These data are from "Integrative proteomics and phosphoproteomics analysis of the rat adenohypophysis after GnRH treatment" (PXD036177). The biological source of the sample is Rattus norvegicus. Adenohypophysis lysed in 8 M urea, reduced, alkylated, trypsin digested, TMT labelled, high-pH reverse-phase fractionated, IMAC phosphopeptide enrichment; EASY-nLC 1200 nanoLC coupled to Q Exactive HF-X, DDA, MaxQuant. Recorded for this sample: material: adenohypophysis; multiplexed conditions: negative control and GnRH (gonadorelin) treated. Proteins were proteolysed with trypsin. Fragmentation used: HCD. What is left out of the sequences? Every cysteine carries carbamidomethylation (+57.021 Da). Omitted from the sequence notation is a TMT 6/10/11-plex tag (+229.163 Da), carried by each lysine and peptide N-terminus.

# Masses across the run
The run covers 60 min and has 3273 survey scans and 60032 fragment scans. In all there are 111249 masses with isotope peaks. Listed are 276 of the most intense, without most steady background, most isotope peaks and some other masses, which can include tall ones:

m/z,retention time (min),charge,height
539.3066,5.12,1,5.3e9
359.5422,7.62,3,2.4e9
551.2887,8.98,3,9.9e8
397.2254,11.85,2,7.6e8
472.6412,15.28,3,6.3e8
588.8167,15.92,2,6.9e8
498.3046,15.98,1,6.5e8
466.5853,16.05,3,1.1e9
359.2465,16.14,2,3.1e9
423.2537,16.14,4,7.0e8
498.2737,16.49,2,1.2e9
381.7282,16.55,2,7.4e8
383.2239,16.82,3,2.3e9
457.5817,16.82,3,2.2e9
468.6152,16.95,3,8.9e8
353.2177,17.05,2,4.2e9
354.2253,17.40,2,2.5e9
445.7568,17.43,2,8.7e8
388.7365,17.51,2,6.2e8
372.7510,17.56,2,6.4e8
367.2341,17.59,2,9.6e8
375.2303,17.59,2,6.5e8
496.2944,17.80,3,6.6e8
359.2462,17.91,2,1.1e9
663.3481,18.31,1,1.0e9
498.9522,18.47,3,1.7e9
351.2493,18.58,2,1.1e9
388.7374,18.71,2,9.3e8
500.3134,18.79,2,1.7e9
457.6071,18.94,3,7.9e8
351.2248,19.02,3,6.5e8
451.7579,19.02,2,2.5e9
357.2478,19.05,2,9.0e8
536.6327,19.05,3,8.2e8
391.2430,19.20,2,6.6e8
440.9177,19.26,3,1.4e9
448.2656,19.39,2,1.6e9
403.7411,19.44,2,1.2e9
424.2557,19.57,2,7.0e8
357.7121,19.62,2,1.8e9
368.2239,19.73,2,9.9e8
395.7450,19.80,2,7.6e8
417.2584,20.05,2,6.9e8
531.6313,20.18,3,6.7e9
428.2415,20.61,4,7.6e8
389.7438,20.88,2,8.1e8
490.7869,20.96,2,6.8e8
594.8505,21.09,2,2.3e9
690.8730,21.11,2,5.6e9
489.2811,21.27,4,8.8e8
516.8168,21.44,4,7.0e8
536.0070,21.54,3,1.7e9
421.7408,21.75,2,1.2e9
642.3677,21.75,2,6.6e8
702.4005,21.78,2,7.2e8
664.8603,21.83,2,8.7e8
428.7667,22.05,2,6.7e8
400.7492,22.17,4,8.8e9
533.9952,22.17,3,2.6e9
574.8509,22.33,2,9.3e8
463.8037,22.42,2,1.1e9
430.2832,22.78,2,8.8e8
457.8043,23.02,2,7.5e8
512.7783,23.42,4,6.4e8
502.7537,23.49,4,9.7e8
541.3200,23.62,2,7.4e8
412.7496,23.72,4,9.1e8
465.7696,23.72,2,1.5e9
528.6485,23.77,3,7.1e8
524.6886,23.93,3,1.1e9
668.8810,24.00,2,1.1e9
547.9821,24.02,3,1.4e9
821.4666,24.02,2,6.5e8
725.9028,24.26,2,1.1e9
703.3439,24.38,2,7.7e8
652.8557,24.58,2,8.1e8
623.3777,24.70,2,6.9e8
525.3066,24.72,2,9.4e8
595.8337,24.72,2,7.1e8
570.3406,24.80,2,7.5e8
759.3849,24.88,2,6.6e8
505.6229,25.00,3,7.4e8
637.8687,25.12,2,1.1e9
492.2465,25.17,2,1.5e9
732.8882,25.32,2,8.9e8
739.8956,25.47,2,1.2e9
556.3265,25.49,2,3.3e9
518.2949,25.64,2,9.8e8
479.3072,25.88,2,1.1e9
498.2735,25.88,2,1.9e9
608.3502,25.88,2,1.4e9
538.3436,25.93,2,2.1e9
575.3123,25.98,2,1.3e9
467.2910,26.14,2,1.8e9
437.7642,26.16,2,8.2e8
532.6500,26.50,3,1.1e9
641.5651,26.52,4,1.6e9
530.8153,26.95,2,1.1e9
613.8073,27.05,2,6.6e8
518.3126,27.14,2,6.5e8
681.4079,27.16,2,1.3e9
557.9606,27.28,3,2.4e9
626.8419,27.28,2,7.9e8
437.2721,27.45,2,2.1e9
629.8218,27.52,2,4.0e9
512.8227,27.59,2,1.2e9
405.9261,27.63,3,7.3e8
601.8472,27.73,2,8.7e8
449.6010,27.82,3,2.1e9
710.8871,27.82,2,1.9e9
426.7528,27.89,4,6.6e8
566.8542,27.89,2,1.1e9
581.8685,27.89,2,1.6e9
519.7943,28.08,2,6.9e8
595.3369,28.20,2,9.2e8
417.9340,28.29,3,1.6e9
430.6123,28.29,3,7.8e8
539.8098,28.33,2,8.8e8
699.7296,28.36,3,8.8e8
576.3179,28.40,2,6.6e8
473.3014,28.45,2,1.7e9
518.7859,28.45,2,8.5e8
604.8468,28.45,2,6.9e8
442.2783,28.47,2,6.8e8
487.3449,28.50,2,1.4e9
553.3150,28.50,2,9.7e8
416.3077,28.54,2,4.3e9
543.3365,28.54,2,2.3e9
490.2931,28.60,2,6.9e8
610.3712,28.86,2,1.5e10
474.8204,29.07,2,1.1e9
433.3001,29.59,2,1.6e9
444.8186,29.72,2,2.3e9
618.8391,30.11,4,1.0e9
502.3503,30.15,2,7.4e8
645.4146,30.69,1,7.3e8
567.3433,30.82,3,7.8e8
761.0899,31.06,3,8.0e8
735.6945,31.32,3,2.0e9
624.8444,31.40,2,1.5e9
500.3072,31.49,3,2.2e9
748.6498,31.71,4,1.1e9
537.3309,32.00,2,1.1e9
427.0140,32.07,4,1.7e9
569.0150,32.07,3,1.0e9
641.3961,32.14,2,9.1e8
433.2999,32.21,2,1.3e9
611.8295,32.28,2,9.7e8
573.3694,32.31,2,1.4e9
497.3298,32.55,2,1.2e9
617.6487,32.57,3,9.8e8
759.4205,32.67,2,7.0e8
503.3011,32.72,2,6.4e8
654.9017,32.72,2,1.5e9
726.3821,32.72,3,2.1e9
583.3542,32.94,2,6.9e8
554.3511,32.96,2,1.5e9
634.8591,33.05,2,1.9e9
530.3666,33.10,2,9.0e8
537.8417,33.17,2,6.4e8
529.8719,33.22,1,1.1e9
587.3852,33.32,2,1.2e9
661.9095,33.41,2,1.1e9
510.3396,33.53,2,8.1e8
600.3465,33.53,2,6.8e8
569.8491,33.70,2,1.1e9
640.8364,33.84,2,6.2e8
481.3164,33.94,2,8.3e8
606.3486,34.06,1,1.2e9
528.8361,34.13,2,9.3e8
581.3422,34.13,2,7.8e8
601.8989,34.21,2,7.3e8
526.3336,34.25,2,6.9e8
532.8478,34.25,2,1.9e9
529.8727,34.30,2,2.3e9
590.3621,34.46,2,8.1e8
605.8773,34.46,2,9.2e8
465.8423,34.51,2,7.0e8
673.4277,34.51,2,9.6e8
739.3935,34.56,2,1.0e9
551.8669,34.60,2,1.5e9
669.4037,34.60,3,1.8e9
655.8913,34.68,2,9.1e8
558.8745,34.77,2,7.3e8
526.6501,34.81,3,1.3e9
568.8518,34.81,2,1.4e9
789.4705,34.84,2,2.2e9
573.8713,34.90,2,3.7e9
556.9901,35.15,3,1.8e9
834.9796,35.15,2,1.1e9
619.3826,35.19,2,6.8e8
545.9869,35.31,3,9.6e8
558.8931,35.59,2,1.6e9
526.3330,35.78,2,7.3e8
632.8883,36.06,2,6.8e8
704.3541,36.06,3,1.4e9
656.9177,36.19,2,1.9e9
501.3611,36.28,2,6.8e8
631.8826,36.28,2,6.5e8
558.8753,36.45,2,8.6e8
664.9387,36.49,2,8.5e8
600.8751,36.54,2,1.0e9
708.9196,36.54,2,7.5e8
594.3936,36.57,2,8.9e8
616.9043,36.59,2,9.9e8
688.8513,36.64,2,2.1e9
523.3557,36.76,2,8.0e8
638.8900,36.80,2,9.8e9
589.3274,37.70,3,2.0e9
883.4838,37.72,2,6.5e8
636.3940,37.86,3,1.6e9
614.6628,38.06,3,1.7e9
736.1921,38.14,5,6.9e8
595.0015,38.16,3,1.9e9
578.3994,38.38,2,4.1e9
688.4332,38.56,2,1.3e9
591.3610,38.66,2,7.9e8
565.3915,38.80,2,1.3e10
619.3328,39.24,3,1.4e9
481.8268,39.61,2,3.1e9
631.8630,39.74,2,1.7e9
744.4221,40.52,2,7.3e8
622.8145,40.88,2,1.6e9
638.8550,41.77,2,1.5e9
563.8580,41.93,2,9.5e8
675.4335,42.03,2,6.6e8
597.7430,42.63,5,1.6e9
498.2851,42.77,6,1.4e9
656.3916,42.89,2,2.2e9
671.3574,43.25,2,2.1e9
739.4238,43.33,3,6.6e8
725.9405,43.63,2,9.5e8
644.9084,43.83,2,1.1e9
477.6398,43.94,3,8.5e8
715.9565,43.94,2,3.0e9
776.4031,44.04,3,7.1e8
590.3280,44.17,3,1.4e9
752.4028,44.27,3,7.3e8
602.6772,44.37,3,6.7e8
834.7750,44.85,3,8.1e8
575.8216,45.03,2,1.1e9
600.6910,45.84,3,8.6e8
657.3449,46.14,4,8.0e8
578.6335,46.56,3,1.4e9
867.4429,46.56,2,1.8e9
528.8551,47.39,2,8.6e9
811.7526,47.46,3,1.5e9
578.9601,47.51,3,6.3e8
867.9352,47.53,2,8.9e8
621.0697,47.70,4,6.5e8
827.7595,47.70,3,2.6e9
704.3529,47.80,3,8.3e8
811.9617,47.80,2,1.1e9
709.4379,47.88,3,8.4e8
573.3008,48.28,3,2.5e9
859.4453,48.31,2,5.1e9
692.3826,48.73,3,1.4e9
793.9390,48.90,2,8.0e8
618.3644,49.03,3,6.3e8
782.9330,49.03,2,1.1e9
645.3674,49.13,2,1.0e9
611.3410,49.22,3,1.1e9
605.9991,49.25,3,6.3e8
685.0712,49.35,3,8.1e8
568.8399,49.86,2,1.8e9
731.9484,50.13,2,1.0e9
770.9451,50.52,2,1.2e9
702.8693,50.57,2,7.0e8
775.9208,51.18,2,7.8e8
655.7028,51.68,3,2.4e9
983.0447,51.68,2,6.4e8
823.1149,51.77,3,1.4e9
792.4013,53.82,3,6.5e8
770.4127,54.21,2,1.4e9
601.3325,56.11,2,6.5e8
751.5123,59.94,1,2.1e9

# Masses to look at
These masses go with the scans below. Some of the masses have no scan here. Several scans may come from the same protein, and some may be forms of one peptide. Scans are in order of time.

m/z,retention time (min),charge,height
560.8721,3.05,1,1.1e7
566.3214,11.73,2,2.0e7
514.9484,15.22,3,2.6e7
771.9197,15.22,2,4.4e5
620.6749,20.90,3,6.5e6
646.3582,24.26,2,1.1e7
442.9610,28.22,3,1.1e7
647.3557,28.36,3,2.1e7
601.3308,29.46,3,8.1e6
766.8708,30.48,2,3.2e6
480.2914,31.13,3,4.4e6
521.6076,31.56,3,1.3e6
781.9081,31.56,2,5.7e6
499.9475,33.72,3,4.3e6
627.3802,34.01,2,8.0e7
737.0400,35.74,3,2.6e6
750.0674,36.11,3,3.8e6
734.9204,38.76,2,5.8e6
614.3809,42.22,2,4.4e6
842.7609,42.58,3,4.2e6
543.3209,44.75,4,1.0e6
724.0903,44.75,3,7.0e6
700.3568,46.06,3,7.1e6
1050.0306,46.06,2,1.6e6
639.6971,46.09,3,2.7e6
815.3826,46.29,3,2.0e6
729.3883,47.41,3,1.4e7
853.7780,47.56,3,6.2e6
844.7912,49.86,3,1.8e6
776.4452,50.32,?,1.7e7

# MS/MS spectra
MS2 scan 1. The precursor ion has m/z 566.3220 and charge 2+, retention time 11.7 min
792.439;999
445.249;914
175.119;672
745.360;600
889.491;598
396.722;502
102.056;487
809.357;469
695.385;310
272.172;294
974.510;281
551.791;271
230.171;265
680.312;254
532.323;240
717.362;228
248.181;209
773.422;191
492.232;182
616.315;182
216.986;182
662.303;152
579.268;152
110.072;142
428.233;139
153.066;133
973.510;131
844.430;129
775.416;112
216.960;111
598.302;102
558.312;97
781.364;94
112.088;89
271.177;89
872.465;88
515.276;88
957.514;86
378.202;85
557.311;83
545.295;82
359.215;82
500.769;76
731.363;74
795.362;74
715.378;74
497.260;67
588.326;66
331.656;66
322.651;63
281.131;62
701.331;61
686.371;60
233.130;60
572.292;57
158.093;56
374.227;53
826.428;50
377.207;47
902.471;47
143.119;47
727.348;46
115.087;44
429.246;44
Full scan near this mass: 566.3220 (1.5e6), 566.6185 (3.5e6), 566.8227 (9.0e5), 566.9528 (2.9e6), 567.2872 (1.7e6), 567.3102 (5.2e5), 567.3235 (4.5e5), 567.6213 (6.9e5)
Top candidate: EAQQSALR, strong
Identified fragments: 175.119 (y1), 102.056 (Imm-E), 230.171 (tag ion), 773.422 (y7), 844.430 (b6), 558.312 (b3), 112.088 (Imm-R-NH3), 271.177 (y2-NH3), 957.514 (b7), 557.311 (precursor-H2O 2+), 359.215 (b1), 686.371 (b4), 158.093 (y1-NH3), 826.428 (b6-H2O), 429.246 (y4-NH3)

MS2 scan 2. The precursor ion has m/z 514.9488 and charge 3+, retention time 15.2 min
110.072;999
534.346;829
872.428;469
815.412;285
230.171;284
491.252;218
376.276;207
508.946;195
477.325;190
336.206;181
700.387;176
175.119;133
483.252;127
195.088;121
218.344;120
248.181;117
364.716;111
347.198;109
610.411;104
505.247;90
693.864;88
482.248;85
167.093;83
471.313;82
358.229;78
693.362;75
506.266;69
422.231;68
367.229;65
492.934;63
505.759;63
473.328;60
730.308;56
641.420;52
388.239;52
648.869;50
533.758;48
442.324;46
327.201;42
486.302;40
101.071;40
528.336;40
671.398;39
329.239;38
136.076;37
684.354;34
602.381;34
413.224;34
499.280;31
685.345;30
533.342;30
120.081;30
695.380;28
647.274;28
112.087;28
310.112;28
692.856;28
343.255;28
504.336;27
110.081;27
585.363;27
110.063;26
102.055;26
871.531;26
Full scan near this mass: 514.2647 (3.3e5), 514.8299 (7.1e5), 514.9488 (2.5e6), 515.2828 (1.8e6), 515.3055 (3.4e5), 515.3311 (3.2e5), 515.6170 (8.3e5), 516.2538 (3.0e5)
Top candidate: GALGGDDGHGTK, very strong
Identified fragments: 110.072 (Imm-H), 534.346 (y3), 872.428 (b8), 815.412 (b7), 230.171 (tag ion), 376.276 (y1), 508.946 (precursor-H2O 3+), 477.325 (y2), 336.206 (y4 2+), 700.387 (b6), 195.088 (internal-GH), 364.716 (y5 2+), 505.247 (b9 2+), 167.093 (internal-GH-CO), 471.313 (b3), 358.229 (b2), 422.231 (y6 2+), 533.758 (b10 2+), 327.201 (y4-H2O 2+), 528.336 (b4), 671.398 (y4), 413.224 (y6-H2O 2+), 310.112 (internal-DGH), 585.363 (b5)

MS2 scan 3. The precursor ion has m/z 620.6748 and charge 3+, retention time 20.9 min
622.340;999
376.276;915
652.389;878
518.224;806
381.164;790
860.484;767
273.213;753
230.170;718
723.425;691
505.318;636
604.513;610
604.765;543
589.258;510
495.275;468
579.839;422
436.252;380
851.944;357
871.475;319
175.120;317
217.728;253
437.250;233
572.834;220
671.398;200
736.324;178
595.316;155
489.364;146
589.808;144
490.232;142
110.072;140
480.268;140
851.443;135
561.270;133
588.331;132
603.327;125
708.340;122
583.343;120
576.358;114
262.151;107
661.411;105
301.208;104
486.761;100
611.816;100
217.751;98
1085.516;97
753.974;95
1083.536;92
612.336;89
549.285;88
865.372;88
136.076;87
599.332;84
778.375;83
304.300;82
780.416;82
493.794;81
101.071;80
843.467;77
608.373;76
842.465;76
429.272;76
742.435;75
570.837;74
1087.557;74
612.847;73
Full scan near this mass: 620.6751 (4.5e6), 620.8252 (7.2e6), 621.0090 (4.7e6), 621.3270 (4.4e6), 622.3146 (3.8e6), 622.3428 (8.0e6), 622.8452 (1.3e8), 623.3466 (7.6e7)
Top candidate: AQLEAEPCRAEK, strong
Identified fragments: 376.276 (y1), 273.213 (a1), 230.170 (tag ion), 505.318 (y2), 495.275 (y6 2+), 871.475 (b6), 671.398 (b4), 595.316 (y8 2+), 576.358 (y3), 301.208 (b1), 486.761 (y6-NH3 2+), 780.416 (y11 2+), 101.071 (Imm-Q), 429.272 (b2), 742.435 (b5)

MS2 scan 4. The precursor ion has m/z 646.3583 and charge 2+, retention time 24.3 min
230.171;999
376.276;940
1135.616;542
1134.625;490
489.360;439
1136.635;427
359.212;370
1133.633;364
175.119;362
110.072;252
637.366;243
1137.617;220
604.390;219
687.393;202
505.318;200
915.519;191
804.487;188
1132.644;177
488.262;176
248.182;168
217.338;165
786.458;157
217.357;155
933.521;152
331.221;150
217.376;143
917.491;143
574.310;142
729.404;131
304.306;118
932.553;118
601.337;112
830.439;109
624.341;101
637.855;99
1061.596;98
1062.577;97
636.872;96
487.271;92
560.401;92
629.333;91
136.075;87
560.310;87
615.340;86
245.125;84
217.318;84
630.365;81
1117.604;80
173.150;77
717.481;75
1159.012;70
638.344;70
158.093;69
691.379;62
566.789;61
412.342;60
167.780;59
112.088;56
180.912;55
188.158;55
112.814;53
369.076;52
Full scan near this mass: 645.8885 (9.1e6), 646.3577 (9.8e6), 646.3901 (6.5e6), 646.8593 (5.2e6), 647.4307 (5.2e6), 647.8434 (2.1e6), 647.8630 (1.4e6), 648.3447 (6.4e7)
Top candidate: EELQTSLSR, very strong
Identified fragments: 230.171 (tag ion), 359.212 (b1), 175.119 (y1), 637.366 (precursor-H2O 2+), 488.262 (b2), 786.458 (y7-H2O), 933.521 (y8), 331.221 (a1), 917.491 (b6), 729.404 (b4), 601.337 (b3), 830.439 (b5), 637.855 (precursor-NH3 2+), 245.125 (y2-NH3), 1117.604 (b8), 158.093 (y1-NH3), 691.379 (y6), 112.088 (Imm-R-NH3)
Likely also present: EQSIVEK/2 at m/z 645.89, with 376.276 (y1), 505.318 (y2), 574.310 (b3), 604.390 (y3), 687.393 (b4), 717.481 (y4)

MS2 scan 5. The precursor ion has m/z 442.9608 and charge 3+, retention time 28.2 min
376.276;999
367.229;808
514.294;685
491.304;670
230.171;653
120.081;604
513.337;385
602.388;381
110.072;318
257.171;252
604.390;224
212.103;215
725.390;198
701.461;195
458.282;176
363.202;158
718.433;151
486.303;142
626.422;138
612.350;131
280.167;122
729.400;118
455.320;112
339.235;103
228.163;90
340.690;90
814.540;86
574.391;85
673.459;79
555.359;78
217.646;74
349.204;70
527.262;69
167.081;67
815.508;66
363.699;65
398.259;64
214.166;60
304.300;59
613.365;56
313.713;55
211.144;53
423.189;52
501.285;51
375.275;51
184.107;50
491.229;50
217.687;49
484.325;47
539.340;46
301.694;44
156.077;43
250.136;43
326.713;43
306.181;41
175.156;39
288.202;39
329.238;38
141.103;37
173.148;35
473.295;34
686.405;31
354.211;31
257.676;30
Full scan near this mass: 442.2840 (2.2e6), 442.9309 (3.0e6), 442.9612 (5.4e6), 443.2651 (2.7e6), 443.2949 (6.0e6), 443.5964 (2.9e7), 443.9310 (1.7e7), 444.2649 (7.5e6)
Top candidate: unidentified

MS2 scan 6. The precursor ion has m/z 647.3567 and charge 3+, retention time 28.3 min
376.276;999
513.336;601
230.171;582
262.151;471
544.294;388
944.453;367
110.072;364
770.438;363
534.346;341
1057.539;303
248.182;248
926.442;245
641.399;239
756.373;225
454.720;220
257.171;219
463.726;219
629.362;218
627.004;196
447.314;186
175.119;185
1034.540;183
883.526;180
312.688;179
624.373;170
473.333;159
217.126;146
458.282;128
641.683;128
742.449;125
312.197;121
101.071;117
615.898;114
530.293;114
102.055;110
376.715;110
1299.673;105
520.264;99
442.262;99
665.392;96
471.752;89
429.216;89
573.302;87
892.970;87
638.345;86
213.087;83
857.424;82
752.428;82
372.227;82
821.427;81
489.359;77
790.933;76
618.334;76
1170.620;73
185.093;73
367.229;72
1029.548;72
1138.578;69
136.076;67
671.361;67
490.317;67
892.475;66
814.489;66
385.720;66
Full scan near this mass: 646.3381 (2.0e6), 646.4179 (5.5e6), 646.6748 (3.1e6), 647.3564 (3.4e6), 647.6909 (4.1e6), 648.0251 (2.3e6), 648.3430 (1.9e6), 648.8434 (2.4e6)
Top candidate: GQEPDTSLLEQHK, very strong
Identified fragments: 376.276 (y1), 513.336 (y2), 230.171 (tag ion), 544.294 (b3), 944.453 (b7), 110.072 (Imm-H), 770.438 (y4), 1057.539 (b8), 926.442 (b7-H2O), 641.399 (y3), 756.373 (b5), 257.171 (y2 2+), 883.526 (y5), 312.688 (y3-NH3 2+), 624.373 (y3-NH3), 641.683 (precursor-NH3 3+), 101.071 (Imm-Q), 102.055 (Imm-E), 376.715 (y4-H2O 2+), 1299.673 (b10), 442.262 (y5 2+), 213.087 (internal-PD), 857.424 (b6), 752.428 (y4-H2O), 1170.620 (b9), 185.093 (internal-PD-CO), 1029.548 (a8), 385.720 (y4 2+)

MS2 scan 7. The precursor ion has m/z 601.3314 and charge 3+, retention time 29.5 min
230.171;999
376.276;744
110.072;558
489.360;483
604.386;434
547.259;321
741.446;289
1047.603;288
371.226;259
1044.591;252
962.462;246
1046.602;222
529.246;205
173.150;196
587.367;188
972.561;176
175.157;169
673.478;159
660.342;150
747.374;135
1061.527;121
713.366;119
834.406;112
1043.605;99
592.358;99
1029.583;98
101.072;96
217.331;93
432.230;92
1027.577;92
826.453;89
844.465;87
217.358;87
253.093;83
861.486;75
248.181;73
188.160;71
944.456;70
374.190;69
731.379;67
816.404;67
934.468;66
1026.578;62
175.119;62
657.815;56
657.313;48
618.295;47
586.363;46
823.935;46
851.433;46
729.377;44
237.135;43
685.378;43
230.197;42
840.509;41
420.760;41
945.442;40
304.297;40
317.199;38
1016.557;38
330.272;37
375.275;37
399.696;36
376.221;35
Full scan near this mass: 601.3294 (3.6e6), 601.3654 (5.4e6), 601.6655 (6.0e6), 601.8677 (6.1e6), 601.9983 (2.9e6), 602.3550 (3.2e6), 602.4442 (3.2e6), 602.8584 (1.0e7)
Top candidate: DSDLSSQVHDLK, very strong
Identified fragments: 230.171 (tag ion), 376.276 (y1), 110.072 (Imm-H), 489.360 (y2), 604.386 (y3), 547.259 (b3), 741.446 (y4), 371.226 (y4 2+), 962.462 (b7), 529.246 (b3-H2O), 587.367 (y3-NH3), 660.342 (b4), 747.374 (b5), 1061.527 (b8), 834.406 (b6), 101.072 (Imm-Q), 432.230 (b2), 253.093 (internal-HD), 944.456 (b7-H2O), 816.404 (b6-H2O), 934.468 (a7), 657.815 (b10 2+ 13C), 657.313 (b10 2+), 237.135 (internal-VH), 840.509 (y5), 420.760 (y5 2+), 945.442 (b7-NH3), 317.199 (a1)

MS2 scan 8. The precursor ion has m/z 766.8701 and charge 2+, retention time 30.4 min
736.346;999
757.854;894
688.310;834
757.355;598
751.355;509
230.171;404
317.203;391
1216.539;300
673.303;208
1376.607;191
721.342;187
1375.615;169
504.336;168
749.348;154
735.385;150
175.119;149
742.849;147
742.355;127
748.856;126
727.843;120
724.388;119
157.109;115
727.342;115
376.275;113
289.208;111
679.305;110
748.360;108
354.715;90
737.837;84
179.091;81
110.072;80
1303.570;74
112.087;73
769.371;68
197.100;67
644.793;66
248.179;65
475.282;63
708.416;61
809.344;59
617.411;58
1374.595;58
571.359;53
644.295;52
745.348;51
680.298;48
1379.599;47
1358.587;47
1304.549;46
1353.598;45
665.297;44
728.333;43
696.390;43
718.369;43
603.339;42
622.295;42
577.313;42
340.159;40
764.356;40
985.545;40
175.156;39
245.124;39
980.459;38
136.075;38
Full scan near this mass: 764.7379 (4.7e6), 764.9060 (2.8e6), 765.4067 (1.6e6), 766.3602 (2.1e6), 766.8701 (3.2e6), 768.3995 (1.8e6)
Top candidate: no confident match

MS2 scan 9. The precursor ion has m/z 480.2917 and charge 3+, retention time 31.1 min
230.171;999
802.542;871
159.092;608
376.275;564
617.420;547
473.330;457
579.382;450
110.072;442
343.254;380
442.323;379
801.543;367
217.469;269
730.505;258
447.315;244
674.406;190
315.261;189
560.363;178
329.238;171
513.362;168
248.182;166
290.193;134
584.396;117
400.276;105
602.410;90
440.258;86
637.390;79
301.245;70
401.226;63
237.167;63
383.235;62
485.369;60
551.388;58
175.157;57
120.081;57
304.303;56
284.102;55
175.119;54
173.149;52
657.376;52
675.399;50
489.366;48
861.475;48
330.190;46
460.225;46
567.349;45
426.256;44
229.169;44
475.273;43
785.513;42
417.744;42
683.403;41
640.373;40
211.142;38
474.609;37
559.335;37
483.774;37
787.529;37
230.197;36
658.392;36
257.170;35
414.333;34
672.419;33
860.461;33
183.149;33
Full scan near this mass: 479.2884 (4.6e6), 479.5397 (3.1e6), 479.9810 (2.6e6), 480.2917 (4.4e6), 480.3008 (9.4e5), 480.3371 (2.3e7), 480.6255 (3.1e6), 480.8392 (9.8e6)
Top candidate: VIHWNSPK, very strong
Identified fragments: 230.171 (tag ion), 159.092 (Imm-W), 376.275 (y1), 473.330 (y2), 579.382 (b3), 110.072 (Imm-H), 442.323 (b2), 674.406 (y4), 560.363 (y3), 329.238 (b1), 290.193 (b3 2+), 440.258 (b5 2+), 301.245 (a1), 237.167 (y2 2+), 383.235 (b4 2+), 551.388 (a3), 657.376 (y4-NH3), 474.609 (precursor-NH3 3+), 483.774 (b6 2+), 414.333 (a2)

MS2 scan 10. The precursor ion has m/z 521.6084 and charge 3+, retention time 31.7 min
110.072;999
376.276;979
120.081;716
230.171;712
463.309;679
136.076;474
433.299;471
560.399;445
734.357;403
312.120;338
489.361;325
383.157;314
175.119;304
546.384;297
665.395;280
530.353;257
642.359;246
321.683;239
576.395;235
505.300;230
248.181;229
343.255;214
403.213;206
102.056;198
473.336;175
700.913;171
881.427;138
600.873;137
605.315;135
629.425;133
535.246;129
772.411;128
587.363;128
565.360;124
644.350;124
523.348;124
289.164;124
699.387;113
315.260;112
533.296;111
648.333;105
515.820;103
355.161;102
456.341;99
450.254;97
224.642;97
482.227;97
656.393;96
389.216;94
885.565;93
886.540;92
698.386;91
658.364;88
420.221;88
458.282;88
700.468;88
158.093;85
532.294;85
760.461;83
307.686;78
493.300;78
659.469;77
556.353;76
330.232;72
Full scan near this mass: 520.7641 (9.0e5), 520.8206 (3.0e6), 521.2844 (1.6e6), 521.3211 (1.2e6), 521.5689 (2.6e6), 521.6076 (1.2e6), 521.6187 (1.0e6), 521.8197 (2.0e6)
Top candidate: LDEANAALDSASR picked at isotope +1, strong
Identified fragments: 230.171 (tag ion), 175.119 (y1), 343.255 (b1), 102.056 (Imm-E), 535.246 (y5), 772.411 (b5), 315.260 (a1), 648.333 (y6), 658.364 (b4), 420.221 (y4), 458.282 (b2), 158.093 (y1-NH3)

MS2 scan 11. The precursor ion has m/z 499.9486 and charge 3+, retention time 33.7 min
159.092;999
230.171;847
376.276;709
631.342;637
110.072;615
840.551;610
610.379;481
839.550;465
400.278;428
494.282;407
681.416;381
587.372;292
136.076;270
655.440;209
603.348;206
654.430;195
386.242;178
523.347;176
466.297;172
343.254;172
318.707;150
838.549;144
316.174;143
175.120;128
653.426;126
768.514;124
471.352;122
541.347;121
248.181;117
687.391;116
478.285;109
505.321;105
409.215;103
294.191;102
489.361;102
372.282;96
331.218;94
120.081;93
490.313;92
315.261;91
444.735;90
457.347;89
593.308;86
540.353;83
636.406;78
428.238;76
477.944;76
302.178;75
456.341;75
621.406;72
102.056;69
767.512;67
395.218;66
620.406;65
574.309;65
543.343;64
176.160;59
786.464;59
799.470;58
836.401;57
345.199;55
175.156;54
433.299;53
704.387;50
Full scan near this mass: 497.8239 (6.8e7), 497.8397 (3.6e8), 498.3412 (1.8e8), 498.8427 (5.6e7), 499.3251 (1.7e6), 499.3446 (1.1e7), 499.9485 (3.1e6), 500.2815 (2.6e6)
Top candidate: TYHWASFK, very strong
Identified fragments: 159.092 (Imm-W), 230.171 (tag ion), 376.276 (y1), 631.342 (b3), 110.072 (Imm-H), 610.379 (y3), 494.282 (b2), 681.416 (y4), 136.076 (Imm-Y), 603.348 (a3), 523.347 (y2), 316.174 (b3 2+), 409.215 (b4 2+), 331.218 (b1), 120.081 (Imm-F), 444.735 (b5 2+)

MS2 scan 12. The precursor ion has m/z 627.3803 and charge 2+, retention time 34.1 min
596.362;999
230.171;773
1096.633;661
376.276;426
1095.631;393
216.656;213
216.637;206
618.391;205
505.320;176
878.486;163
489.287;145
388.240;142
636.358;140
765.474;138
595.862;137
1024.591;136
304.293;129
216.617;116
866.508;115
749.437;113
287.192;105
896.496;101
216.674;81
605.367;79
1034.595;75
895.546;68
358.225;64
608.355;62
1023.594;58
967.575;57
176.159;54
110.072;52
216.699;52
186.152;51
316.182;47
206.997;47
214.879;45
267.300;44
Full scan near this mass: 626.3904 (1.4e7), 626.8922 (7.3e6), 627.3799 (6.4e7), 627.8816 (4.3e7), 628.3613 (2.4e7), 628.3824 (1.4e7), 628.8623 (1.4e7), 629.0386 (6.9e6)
Top candidate: GTTFLEK, very strong
Identified fragments: 230.171 (tag ion), 376.276 (y1), 618.391 (y3), 505.320 (y2), 878.486 (b6), 489.287 (b3), 388.240 (b2), 636.358 (b4), 765.474 (y4), 866.508 (y5), 749.437 (b5), 287.192 (b1), 967.575 (y6)

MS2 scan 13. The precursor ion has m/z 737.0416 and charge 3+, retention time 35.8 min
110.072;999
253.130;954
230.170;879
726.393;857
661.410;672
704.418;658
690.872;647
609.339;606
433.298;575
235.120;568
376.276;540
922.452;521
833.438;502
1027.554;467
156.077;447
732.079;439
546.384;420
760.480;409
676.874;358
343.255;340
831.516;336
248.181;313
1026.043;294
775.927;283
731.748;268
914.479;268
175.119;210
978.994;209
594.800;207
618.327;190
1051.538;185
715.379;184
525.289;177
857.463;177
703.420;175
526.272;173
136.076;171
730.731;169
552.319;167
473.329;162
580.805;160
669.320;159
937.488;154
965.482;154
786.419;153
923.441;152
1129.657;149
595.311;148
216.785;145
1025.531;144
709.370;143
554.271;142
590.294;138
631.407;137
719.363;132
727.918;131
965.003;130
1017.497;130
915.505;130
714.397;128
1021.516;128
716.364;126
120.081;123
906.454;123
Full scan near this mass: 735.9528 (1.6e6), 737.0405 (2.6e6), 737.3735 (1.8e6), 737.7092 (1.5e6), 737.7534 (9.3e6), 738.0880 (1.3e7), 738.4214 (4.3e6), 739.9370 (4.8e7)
Top candidate: DEAAVAAGHHPDSLWGLPH, very strong
Identified fragments: 110.072 (Imm-H), 253.130 (y2), 230.170 (tag ion), 235.120 (y2-H2O), 922.452 (b16 2+), 156.077 (y1), 914.479 (b8), 978.994 (b17 2+), 594.800 (b10 2+), 1051.538 (b9), 715.379 (b5), 857.463 (b7), 526.272 (b9 2+), 786.419 (b6), 1021.516 (y9), 906.454 (y8-H2O)

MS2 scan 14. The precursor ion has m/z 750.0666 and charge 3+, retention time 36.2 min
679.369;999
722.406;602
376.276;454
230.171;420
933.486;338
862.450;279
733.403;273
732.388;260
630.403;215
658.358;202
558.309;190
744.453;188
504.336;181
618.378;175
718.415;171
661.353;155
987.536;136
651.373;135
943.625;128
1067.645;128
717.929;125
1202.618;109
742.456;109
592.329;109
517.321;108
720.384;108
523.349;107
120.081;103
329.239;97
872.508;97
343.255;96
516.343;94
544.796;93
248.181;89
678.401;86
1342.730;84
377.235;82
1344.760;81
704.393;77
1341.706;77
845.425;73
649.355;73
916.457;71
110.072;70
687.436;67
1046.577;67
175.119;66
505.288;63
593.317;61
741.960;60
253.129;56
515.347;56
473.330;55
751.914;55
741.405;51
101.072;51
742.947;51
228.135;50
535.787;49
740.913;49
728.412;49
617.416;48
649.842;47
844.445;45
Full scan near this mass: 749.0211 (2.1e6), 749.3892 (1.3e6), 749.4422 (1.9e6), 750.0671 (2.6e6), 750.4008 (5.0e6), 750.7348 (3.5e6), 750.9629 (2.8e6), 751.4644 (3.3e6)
Top candidate: LSSLNQDTNLAEDNQK, very strong
Identified fragments: 376.276 (y1), 230.171 (tag ion), 933.486 (y6), 862.450 (y5), 733.403 (y4), 630.403 (b4), 744.453 (b5), 504.336 (y2), 618.378 (y3), 987.536 (b7), 1202.618 (b9), 517.321 (b3), 872.508 (b6), 343.255 (b1), 845.425 (y5-NH3), 916.457 (y6-NH3), 1046.577 (y7), 101.072 (Imm-Q), 844.445 (y5-H2O)

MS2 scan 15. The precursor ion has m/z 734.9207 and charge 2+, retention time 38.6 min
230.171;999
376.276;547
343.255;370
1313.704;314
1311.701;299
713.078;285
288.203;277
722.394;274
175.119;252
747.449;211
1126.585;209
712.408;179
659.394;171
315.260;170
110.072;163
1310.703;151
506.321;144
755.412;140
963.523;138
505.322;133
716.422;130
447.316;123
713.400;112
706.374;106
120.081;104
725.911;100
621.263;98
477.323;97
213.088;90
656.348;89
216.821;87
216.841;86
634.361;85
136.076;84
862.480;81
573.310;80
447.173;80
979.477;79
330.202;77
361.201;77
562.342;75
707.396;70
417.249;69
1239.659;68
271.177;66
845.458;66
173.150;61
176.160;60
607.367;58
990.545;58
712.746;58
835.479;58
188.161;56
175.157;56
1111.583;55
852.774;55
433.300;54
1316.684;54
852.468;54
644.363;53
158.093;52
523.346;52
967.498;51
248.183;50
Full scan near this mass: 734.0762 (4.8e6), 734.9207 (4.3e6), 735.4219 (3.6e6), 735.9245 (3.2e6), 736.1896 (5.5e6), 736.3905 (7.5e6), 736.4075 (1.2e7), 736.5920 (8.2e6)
Top candidate: LYTDLEEK, very strong
Identified fragments: 230.171 (tag ion), 376.276 (y1), 343.255 (b1), 722.394 (b4), 747.449 (y4), 1126.585 (y7), 315.260 (a1), 506.321 (b2), 963.523 (y6), 505.322 (y2), 725.911 (precursor-H2O 2+), 634.361 (y3), 136.076 (Imm-Y), 862.480 (y5), 845.458 (y5-NH3), 607.367 (b3), 835.479 (b5)

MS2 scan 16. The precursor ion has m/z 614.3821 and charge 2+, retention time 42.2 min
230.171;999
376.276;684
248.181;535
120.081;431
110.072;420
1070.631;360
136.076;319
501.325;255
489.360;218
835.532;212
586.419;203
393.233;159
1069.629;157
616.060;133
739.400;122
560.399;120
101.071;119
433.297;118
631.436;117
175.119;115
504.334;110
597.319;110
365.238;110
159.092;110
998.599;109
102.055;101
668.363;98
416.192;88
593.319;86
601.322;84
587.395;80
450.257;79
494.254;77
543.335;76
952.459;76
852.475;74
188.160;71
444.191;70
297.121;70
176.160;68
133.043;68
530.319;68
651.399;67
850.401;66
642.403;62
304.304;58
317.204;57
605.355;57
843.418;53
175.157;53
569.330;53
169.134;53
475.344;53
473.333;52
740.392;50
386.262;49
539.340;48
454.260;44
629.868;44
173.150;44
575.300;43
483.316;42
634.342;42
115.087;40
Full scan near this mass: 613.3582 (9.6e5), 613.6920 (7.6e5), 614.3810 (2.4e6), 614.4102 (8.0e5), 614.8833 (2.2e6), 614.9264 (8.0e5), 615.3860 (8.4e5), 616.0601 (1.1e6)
Top candidate: YGFAALK, very strong
Identified fragments: 230.171 (tag ion), 376.276 (y1), 120.081 (Imm-F), 136.076 (Imm-Y), 489.360 (y2), 835.532 (y6), 393.233 (b1), 739.400 (b5), 560.399 (y3), 631.436 (y4), 597.319 (b3), 365.238 (a1), 668.363 (b4), 450.257 (b2), 852.475 (b6), 569.330 (a3)

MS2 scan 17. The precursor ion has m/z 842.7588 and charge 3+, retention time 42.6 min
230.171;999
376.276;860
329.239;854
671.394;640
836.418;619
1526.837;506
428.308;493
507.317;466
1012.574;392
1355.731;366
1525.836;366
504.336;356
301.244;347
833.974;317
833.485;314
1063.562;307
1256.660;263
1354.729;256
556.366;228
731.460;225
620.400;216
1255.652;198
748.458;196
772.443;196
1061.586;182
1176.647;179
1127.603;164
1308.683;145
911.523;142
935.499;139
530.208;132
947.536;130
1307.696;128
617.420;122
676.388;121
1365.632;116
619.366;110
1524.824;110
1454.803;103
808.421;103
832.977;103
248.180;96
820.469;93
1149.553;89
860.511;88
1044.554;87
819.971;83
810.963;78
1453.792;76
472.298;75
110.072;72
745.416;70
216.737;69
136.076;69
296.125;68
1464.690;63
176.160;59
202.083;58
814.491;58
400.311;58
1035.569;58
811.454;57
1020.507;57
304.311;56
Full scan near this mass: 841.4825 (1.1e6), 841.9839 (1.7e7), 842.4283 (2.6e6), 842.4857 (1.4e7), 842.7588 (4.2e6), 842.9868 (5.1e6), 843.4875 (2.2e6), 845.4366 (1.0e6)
Top candidate: ELFGCPSETDVNSENLQK picked at isotope +1, very strong
Identified fragments: 230.171 (tag ion), 376.276 (y1), 836.418 (b5), 504.336 (y2), 731.460 (y4), 1061.586 (y7), 530.208 (internal-PSETD), 947.536 (y6), 617.420 (y3), 676.388 (b4), 1365.632 (b10), 619.366 (b3), 808.421 (a5), 1149.553 (b8), 860.511 (y5), 1044.554 (y7-NH3), 472.298 (b2), 1464.690 (b11), 1020.507 (b7)

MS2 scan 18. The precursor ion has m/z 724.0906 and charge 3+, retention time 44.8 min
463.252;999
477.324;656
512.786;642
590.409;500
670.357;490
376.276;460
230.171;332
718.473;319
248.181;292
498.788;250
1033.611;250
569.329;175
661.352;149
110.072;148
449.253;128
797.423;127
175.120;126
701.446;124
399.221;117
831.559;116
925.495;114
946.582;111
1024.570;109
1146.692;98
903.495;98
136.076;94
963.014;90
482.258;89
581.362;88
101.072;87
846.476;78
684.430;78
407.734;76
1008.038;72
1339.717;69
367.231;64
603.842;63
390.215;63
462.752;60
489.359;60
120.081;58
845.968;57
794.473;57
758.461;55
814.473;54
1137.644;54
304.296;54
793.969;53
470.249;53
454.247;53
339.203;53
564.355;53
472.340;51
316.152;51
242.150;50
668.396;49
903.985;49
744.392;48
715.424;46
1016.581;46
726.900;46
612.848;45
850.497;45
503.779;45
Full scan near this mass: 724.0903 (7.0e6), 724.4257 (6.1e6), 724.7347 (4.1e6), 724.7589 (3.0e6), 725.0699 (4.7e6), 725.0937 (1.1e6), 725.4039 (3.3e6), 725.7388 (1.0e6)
Top candidate: LTHSEQVLSDLQLTK, very strong
Identified fragments: 463.252 (b6 2+), 477.324 (y2), 512.786 (b7 2+), 590.409 (y3), 670.357 (b10 2+), 376.276 (y1), 230.171 (tag ion), 718.473 (y4), 1033.611 (y7), 569.329 (b8 2+), 661.352 (b10-H2O 2+), 110.072 (Imm-H), 701.446 (y4-NH3), 399.221 (b5 2+), 831.559 (y5), 925.495 (b6), 946.582 (y6), 1024.570 (b7), 1146.692 (y8), 581.362 (b3), 101.072 (Imm-Q), 1339.717 (b10), 603.842 (b9-H2O 2+), 390.215 (b5-H2O 2+), 1137.644 (b8), 454.247 (b6-H2O 2+), 316.152 (internal-LSD), 242.150 (internal-LQ), 668.396 (b4), 1016.581 (y7-NH3), 726.900 (b11 2+), 612.848 (b9 2+), 503.779 (b7-H2O 2+)

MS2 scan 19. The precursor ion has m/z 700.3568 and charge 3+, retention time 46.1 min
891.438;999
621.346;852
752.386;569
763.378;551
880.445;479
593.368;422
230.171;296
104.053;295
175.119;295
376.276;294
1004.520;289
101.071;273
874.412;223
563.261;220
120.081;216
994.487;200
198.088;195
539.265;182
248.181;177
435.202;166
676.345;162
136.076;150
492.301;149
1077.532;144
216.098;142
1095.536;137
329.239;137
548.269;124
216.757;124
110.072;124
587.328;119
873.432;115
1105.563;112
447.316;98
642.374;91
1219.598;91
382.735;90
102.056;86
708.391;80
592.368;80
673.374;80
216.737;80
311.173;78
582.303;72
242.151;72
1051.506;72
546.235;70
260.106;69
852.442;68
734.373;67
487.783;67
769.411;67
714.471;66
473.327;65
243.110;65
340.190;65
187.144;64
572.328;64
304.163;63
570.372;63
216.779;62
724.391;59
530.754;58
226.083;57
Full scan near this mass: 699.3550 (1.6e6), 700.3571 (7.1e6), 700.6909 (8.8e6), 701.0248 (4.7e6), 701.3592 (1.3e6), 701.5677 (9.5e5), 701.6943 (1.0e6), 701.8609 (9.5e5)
Top candidate: VYEMQNTIQSLQMER, very strong
Identified fragments: 891.438 (y7), 621.346 (b3), 752.386 (b4), 763.378 (y6), 880.445 (b5), 230.171 (tag ion), 104.053 (Imm-M), 175.119 (y1), 1004.520 (y8), 101.071 (Imm-Q), 874.412 (y7-NH3), 563.261 (y4), 994.487 (b6), 198.088 (internal-NT-H2O), 435.202 (y3), 676.345 (y5), 136.076 (Imm-Y), 492.301 (b2), 1077.532 (b7-H2O), 216.098 (internal-NT), 1095.536 (b7), 329.239 (b1), 873.432 (y7-H2O), 1105.563 (y9), 102.056 (Imm-E), 242.151 (internal-IQ), 546.235 (y4-NH3), 260.106 (internal-MQ), 734.373 (b4-H2O), 243.110 (internal-QN), 304.163 (y2), 724.391 (a4)

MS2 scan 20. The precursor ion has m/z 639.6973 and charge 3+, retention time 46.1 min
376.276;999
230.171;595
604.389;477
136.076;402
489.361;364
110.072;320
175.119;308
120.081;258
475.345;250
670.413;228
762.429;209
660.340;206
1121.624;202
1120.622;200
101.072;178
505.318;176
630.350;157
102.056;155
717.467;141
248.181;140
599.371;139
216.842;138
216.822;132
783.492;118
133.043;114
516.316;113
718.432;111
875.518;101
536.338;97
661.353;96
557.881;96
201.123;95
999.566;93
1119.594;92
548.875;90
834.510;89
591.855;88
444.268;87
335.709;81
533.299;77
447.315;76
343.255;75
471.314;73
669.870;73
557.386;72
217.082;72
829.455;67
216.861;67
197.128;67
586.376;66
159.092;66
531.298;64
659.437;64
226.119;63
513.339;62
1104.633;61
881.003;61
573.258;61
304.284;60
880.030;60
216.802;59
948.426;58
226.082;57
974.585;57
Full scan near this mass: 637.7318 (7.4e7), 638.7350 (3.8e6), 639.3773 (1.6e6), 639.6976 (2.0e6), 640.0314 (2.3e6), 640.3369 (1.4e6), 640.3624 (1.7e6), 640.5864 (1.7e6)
Top candidate: LQQALTDAENEVK, very strong
Identified fragments: 376.276 (y1), 230.171 (tag ion), 604.389 (y3), 475.345 (y2), 670.413 (b4), 101.072 (Imm-Q), 102.056 (Imm-E), 599.371 (b3), 783.492 (b5), 718.432 (y4), 999.566 (b7), 343.255 (b1), 471.314 (b2), 829.455 (y5-H2O), 586.376 (y3-H2O)

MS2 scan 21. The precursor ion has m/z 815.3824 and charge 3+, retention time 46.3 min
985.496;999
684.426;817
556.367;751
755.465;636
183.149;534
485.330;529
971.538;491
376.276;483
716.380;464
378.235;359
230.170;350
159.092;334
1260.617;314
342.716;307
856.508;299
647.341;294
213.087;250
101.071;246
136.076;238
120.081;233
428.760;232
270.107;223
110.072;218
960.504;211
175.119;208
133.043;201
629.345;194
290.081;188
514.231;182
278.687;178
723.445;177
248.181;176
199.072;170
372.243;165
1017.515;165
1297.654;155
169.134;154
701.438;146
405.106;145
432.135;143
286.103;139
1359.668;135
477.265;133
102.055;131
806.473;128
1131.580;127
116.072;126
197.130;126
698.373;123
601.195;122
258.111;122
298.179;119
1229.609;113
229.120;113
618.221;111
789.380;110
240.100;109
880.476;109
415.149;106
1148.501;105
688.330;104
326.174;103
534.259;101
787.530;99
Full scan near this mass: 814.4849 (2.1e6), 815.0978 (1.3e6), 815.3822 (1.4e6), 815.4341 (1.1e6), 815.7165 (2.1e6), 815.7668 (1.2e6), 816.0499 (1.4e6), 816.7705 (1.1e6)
Top candidate: no peptide assigned

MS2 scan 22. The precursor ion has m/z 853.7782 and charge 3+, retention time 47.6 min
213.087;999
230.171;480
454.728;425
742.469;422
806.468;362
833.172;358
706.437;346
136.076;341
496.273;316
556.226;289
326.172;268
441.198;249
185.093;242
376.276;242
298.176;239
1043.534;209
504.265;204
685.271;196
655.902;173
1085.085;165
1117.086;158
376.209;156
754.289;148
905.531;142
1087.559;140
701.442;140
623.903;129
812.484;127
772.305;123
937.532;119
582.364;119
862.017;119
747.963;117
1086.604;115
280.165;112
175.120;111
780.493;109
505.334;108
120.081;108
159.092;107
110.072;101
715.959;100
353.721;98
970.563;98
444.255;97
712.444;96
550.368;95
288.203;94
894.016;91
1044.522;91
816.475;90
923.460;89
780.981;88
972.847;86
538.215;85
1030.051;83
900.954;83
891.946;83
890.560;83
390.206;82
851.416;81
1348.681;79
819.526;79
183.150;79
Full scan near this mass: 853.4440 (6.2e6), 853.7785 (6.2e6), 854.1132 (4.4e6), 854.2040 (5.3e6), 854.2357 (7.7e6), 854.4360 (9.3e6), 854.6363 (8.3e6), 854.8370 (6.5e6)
Top candidate: unknown

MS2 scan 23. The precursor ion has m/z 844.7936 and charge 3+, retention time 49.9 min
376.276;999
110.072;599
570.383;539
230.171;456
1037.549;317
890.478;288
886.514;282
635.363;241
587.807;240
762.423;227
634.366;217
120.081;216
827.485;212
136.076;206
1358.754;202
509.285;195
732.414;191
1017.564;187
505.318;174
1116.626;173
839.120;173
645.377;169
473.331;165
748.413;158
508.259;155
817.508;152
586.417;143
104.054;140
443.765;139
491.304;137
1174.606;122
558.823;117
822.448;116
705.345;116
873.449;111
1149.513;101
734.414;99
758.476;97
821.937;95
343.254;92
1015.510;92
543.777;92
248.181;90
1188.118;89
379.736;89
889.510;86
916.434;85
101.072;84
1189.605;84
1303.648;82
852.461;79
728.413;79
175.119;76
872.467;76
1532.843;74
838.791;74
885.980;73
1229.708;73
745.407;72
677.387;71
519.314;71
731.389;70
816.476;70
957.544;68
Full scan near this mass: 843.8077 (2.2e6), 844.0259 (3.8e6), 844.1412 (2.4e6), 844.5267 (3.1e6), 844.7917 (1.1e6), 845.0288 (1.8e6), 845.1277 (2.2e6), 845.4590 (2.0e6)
Top candidate: SLTNLQMVLEHFQQEEK, very strong
Identified fragments: 376.276 (y1), 110.072 (Imm-H), 230.171 (tag ion), 1037.549 (y6), 890.478 (y5), 886.514 (b6), 587.807 (y7 2+), 762.423 (y4), 634.366 (y3), 120.081 (Imm-F), 1358.754 (b10), 1017.564 (b7), 505.318 (y2), 1116.626 (b8), 839.120 (precursor-NH3 3+), 645.377 (b4), 748.413 (b11 2+), 104.054 (Imm-M), 1174.606 (y7), 873.449 (y5-NH3), 821.937 (b12 2+), 101.072 (Imm-Q), 1303.648 (y8), 872.467 (y5-H2O), 838.791 (precursor-H2O 3+), 885.980 (b13 2+), 1229.708 (b9)

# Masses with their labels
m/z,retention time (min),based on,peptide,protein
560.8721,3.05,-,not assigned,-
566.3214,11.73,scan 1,EAQQSALR,Trip11
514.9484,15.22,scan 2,GALGGDDGHGTK,Pbxip1
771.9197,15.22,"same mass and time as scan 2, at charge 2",GALGGDDGHGTK,Pbxip1
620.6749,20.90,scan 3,AQLEAEPCRAEK,Trip11
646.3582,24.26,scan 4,EELQTSLSR,Trip11
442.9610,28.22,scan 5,not assigned,-
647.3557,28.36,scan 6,GQEPDTSLLEQHK,Pbxip1
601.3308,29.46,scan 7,DSDLSSQVHDLK,Trip11
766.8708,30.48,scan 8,not assigned,-
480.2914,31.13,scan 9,VIHWNSPK,Large1
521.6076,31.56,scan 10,LDEANAALDSASR picked at isotope +1,Trip11
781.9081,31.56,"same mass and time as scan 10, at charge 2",LDEANAALDSASR picked at isotope +1,Trip11
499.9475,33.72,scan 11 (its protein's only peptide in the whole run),TYHWASFK,Ptdss1 (rests on one peptide)
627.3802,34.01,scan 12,GTTFLEK,Tor1aip1
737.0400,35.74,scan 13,DEAAVAAGHHPDSLWGLPH,Tor1aip1
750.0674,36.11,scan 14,LSSLNQDTNLAEDNQK,Trip11
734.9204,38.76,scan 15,LYTDLEEK,Trip11
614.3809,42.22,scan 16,YGFAALK,Large1
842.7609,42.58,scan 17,ELFGCPSETDVNSENLQK picked at isotope +1,Large1
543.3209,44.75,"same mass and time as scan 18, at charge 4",LTHSEQVLSDLQLTK,Trip11
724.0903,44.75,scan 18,LTHSEQVLSDLQLTK,Trip11
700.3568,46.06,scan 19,VYEMQNTIQSLQMER,Trip11
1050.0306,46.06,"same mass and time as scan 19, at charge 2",VYEMQNTIQSLQMER,Trip11
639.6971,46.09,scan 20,LQQALTDAENEVK,Trip11
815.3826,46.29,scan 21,not assigned,-
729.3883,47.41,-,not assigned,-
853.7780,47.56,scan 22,not assigned,-
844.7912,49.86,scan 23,SLTNLQMVLEHFQQEEK,Trip11
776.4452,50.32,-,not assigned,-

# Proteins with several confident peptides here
- Scans 1, 3, 4, 7, 10, 14, 15, 18, 19, 20 and 23: 11 peptides of Thyroid hormone receptor interactor 11 (Trip11, D4ABD7). These scans cover residues 10-17, 221-235, 293-300, 324-336, 338-353, 373-381, 396-407, 498-512, 650-661, 1603-1619 and 1654-1666 of its 1910 residues.
- Scans 2 and 6: 2 peptides of Pre-B-cell leukemia transcription factor-interacting protein 1 (Pbxip1, A2VD12). These scans cover residues 83-94 and 369-381 of its 722 residues.
- Scans 9, 16 and 17: 3 peptides of LARGE xylosyl- and glucuronyltransferase 1 (Large1, A0A0G2K618). These scans cover residues 378-385, 415-432 and 742-748 of its 756 residues.
- Scans 12 and 13: 2 peptides of Torsin-1A-interacting protein 1 (Tor1aip1, Q5PQX1). These scans cover residues 247-265 and 390-396 of its 583 residues.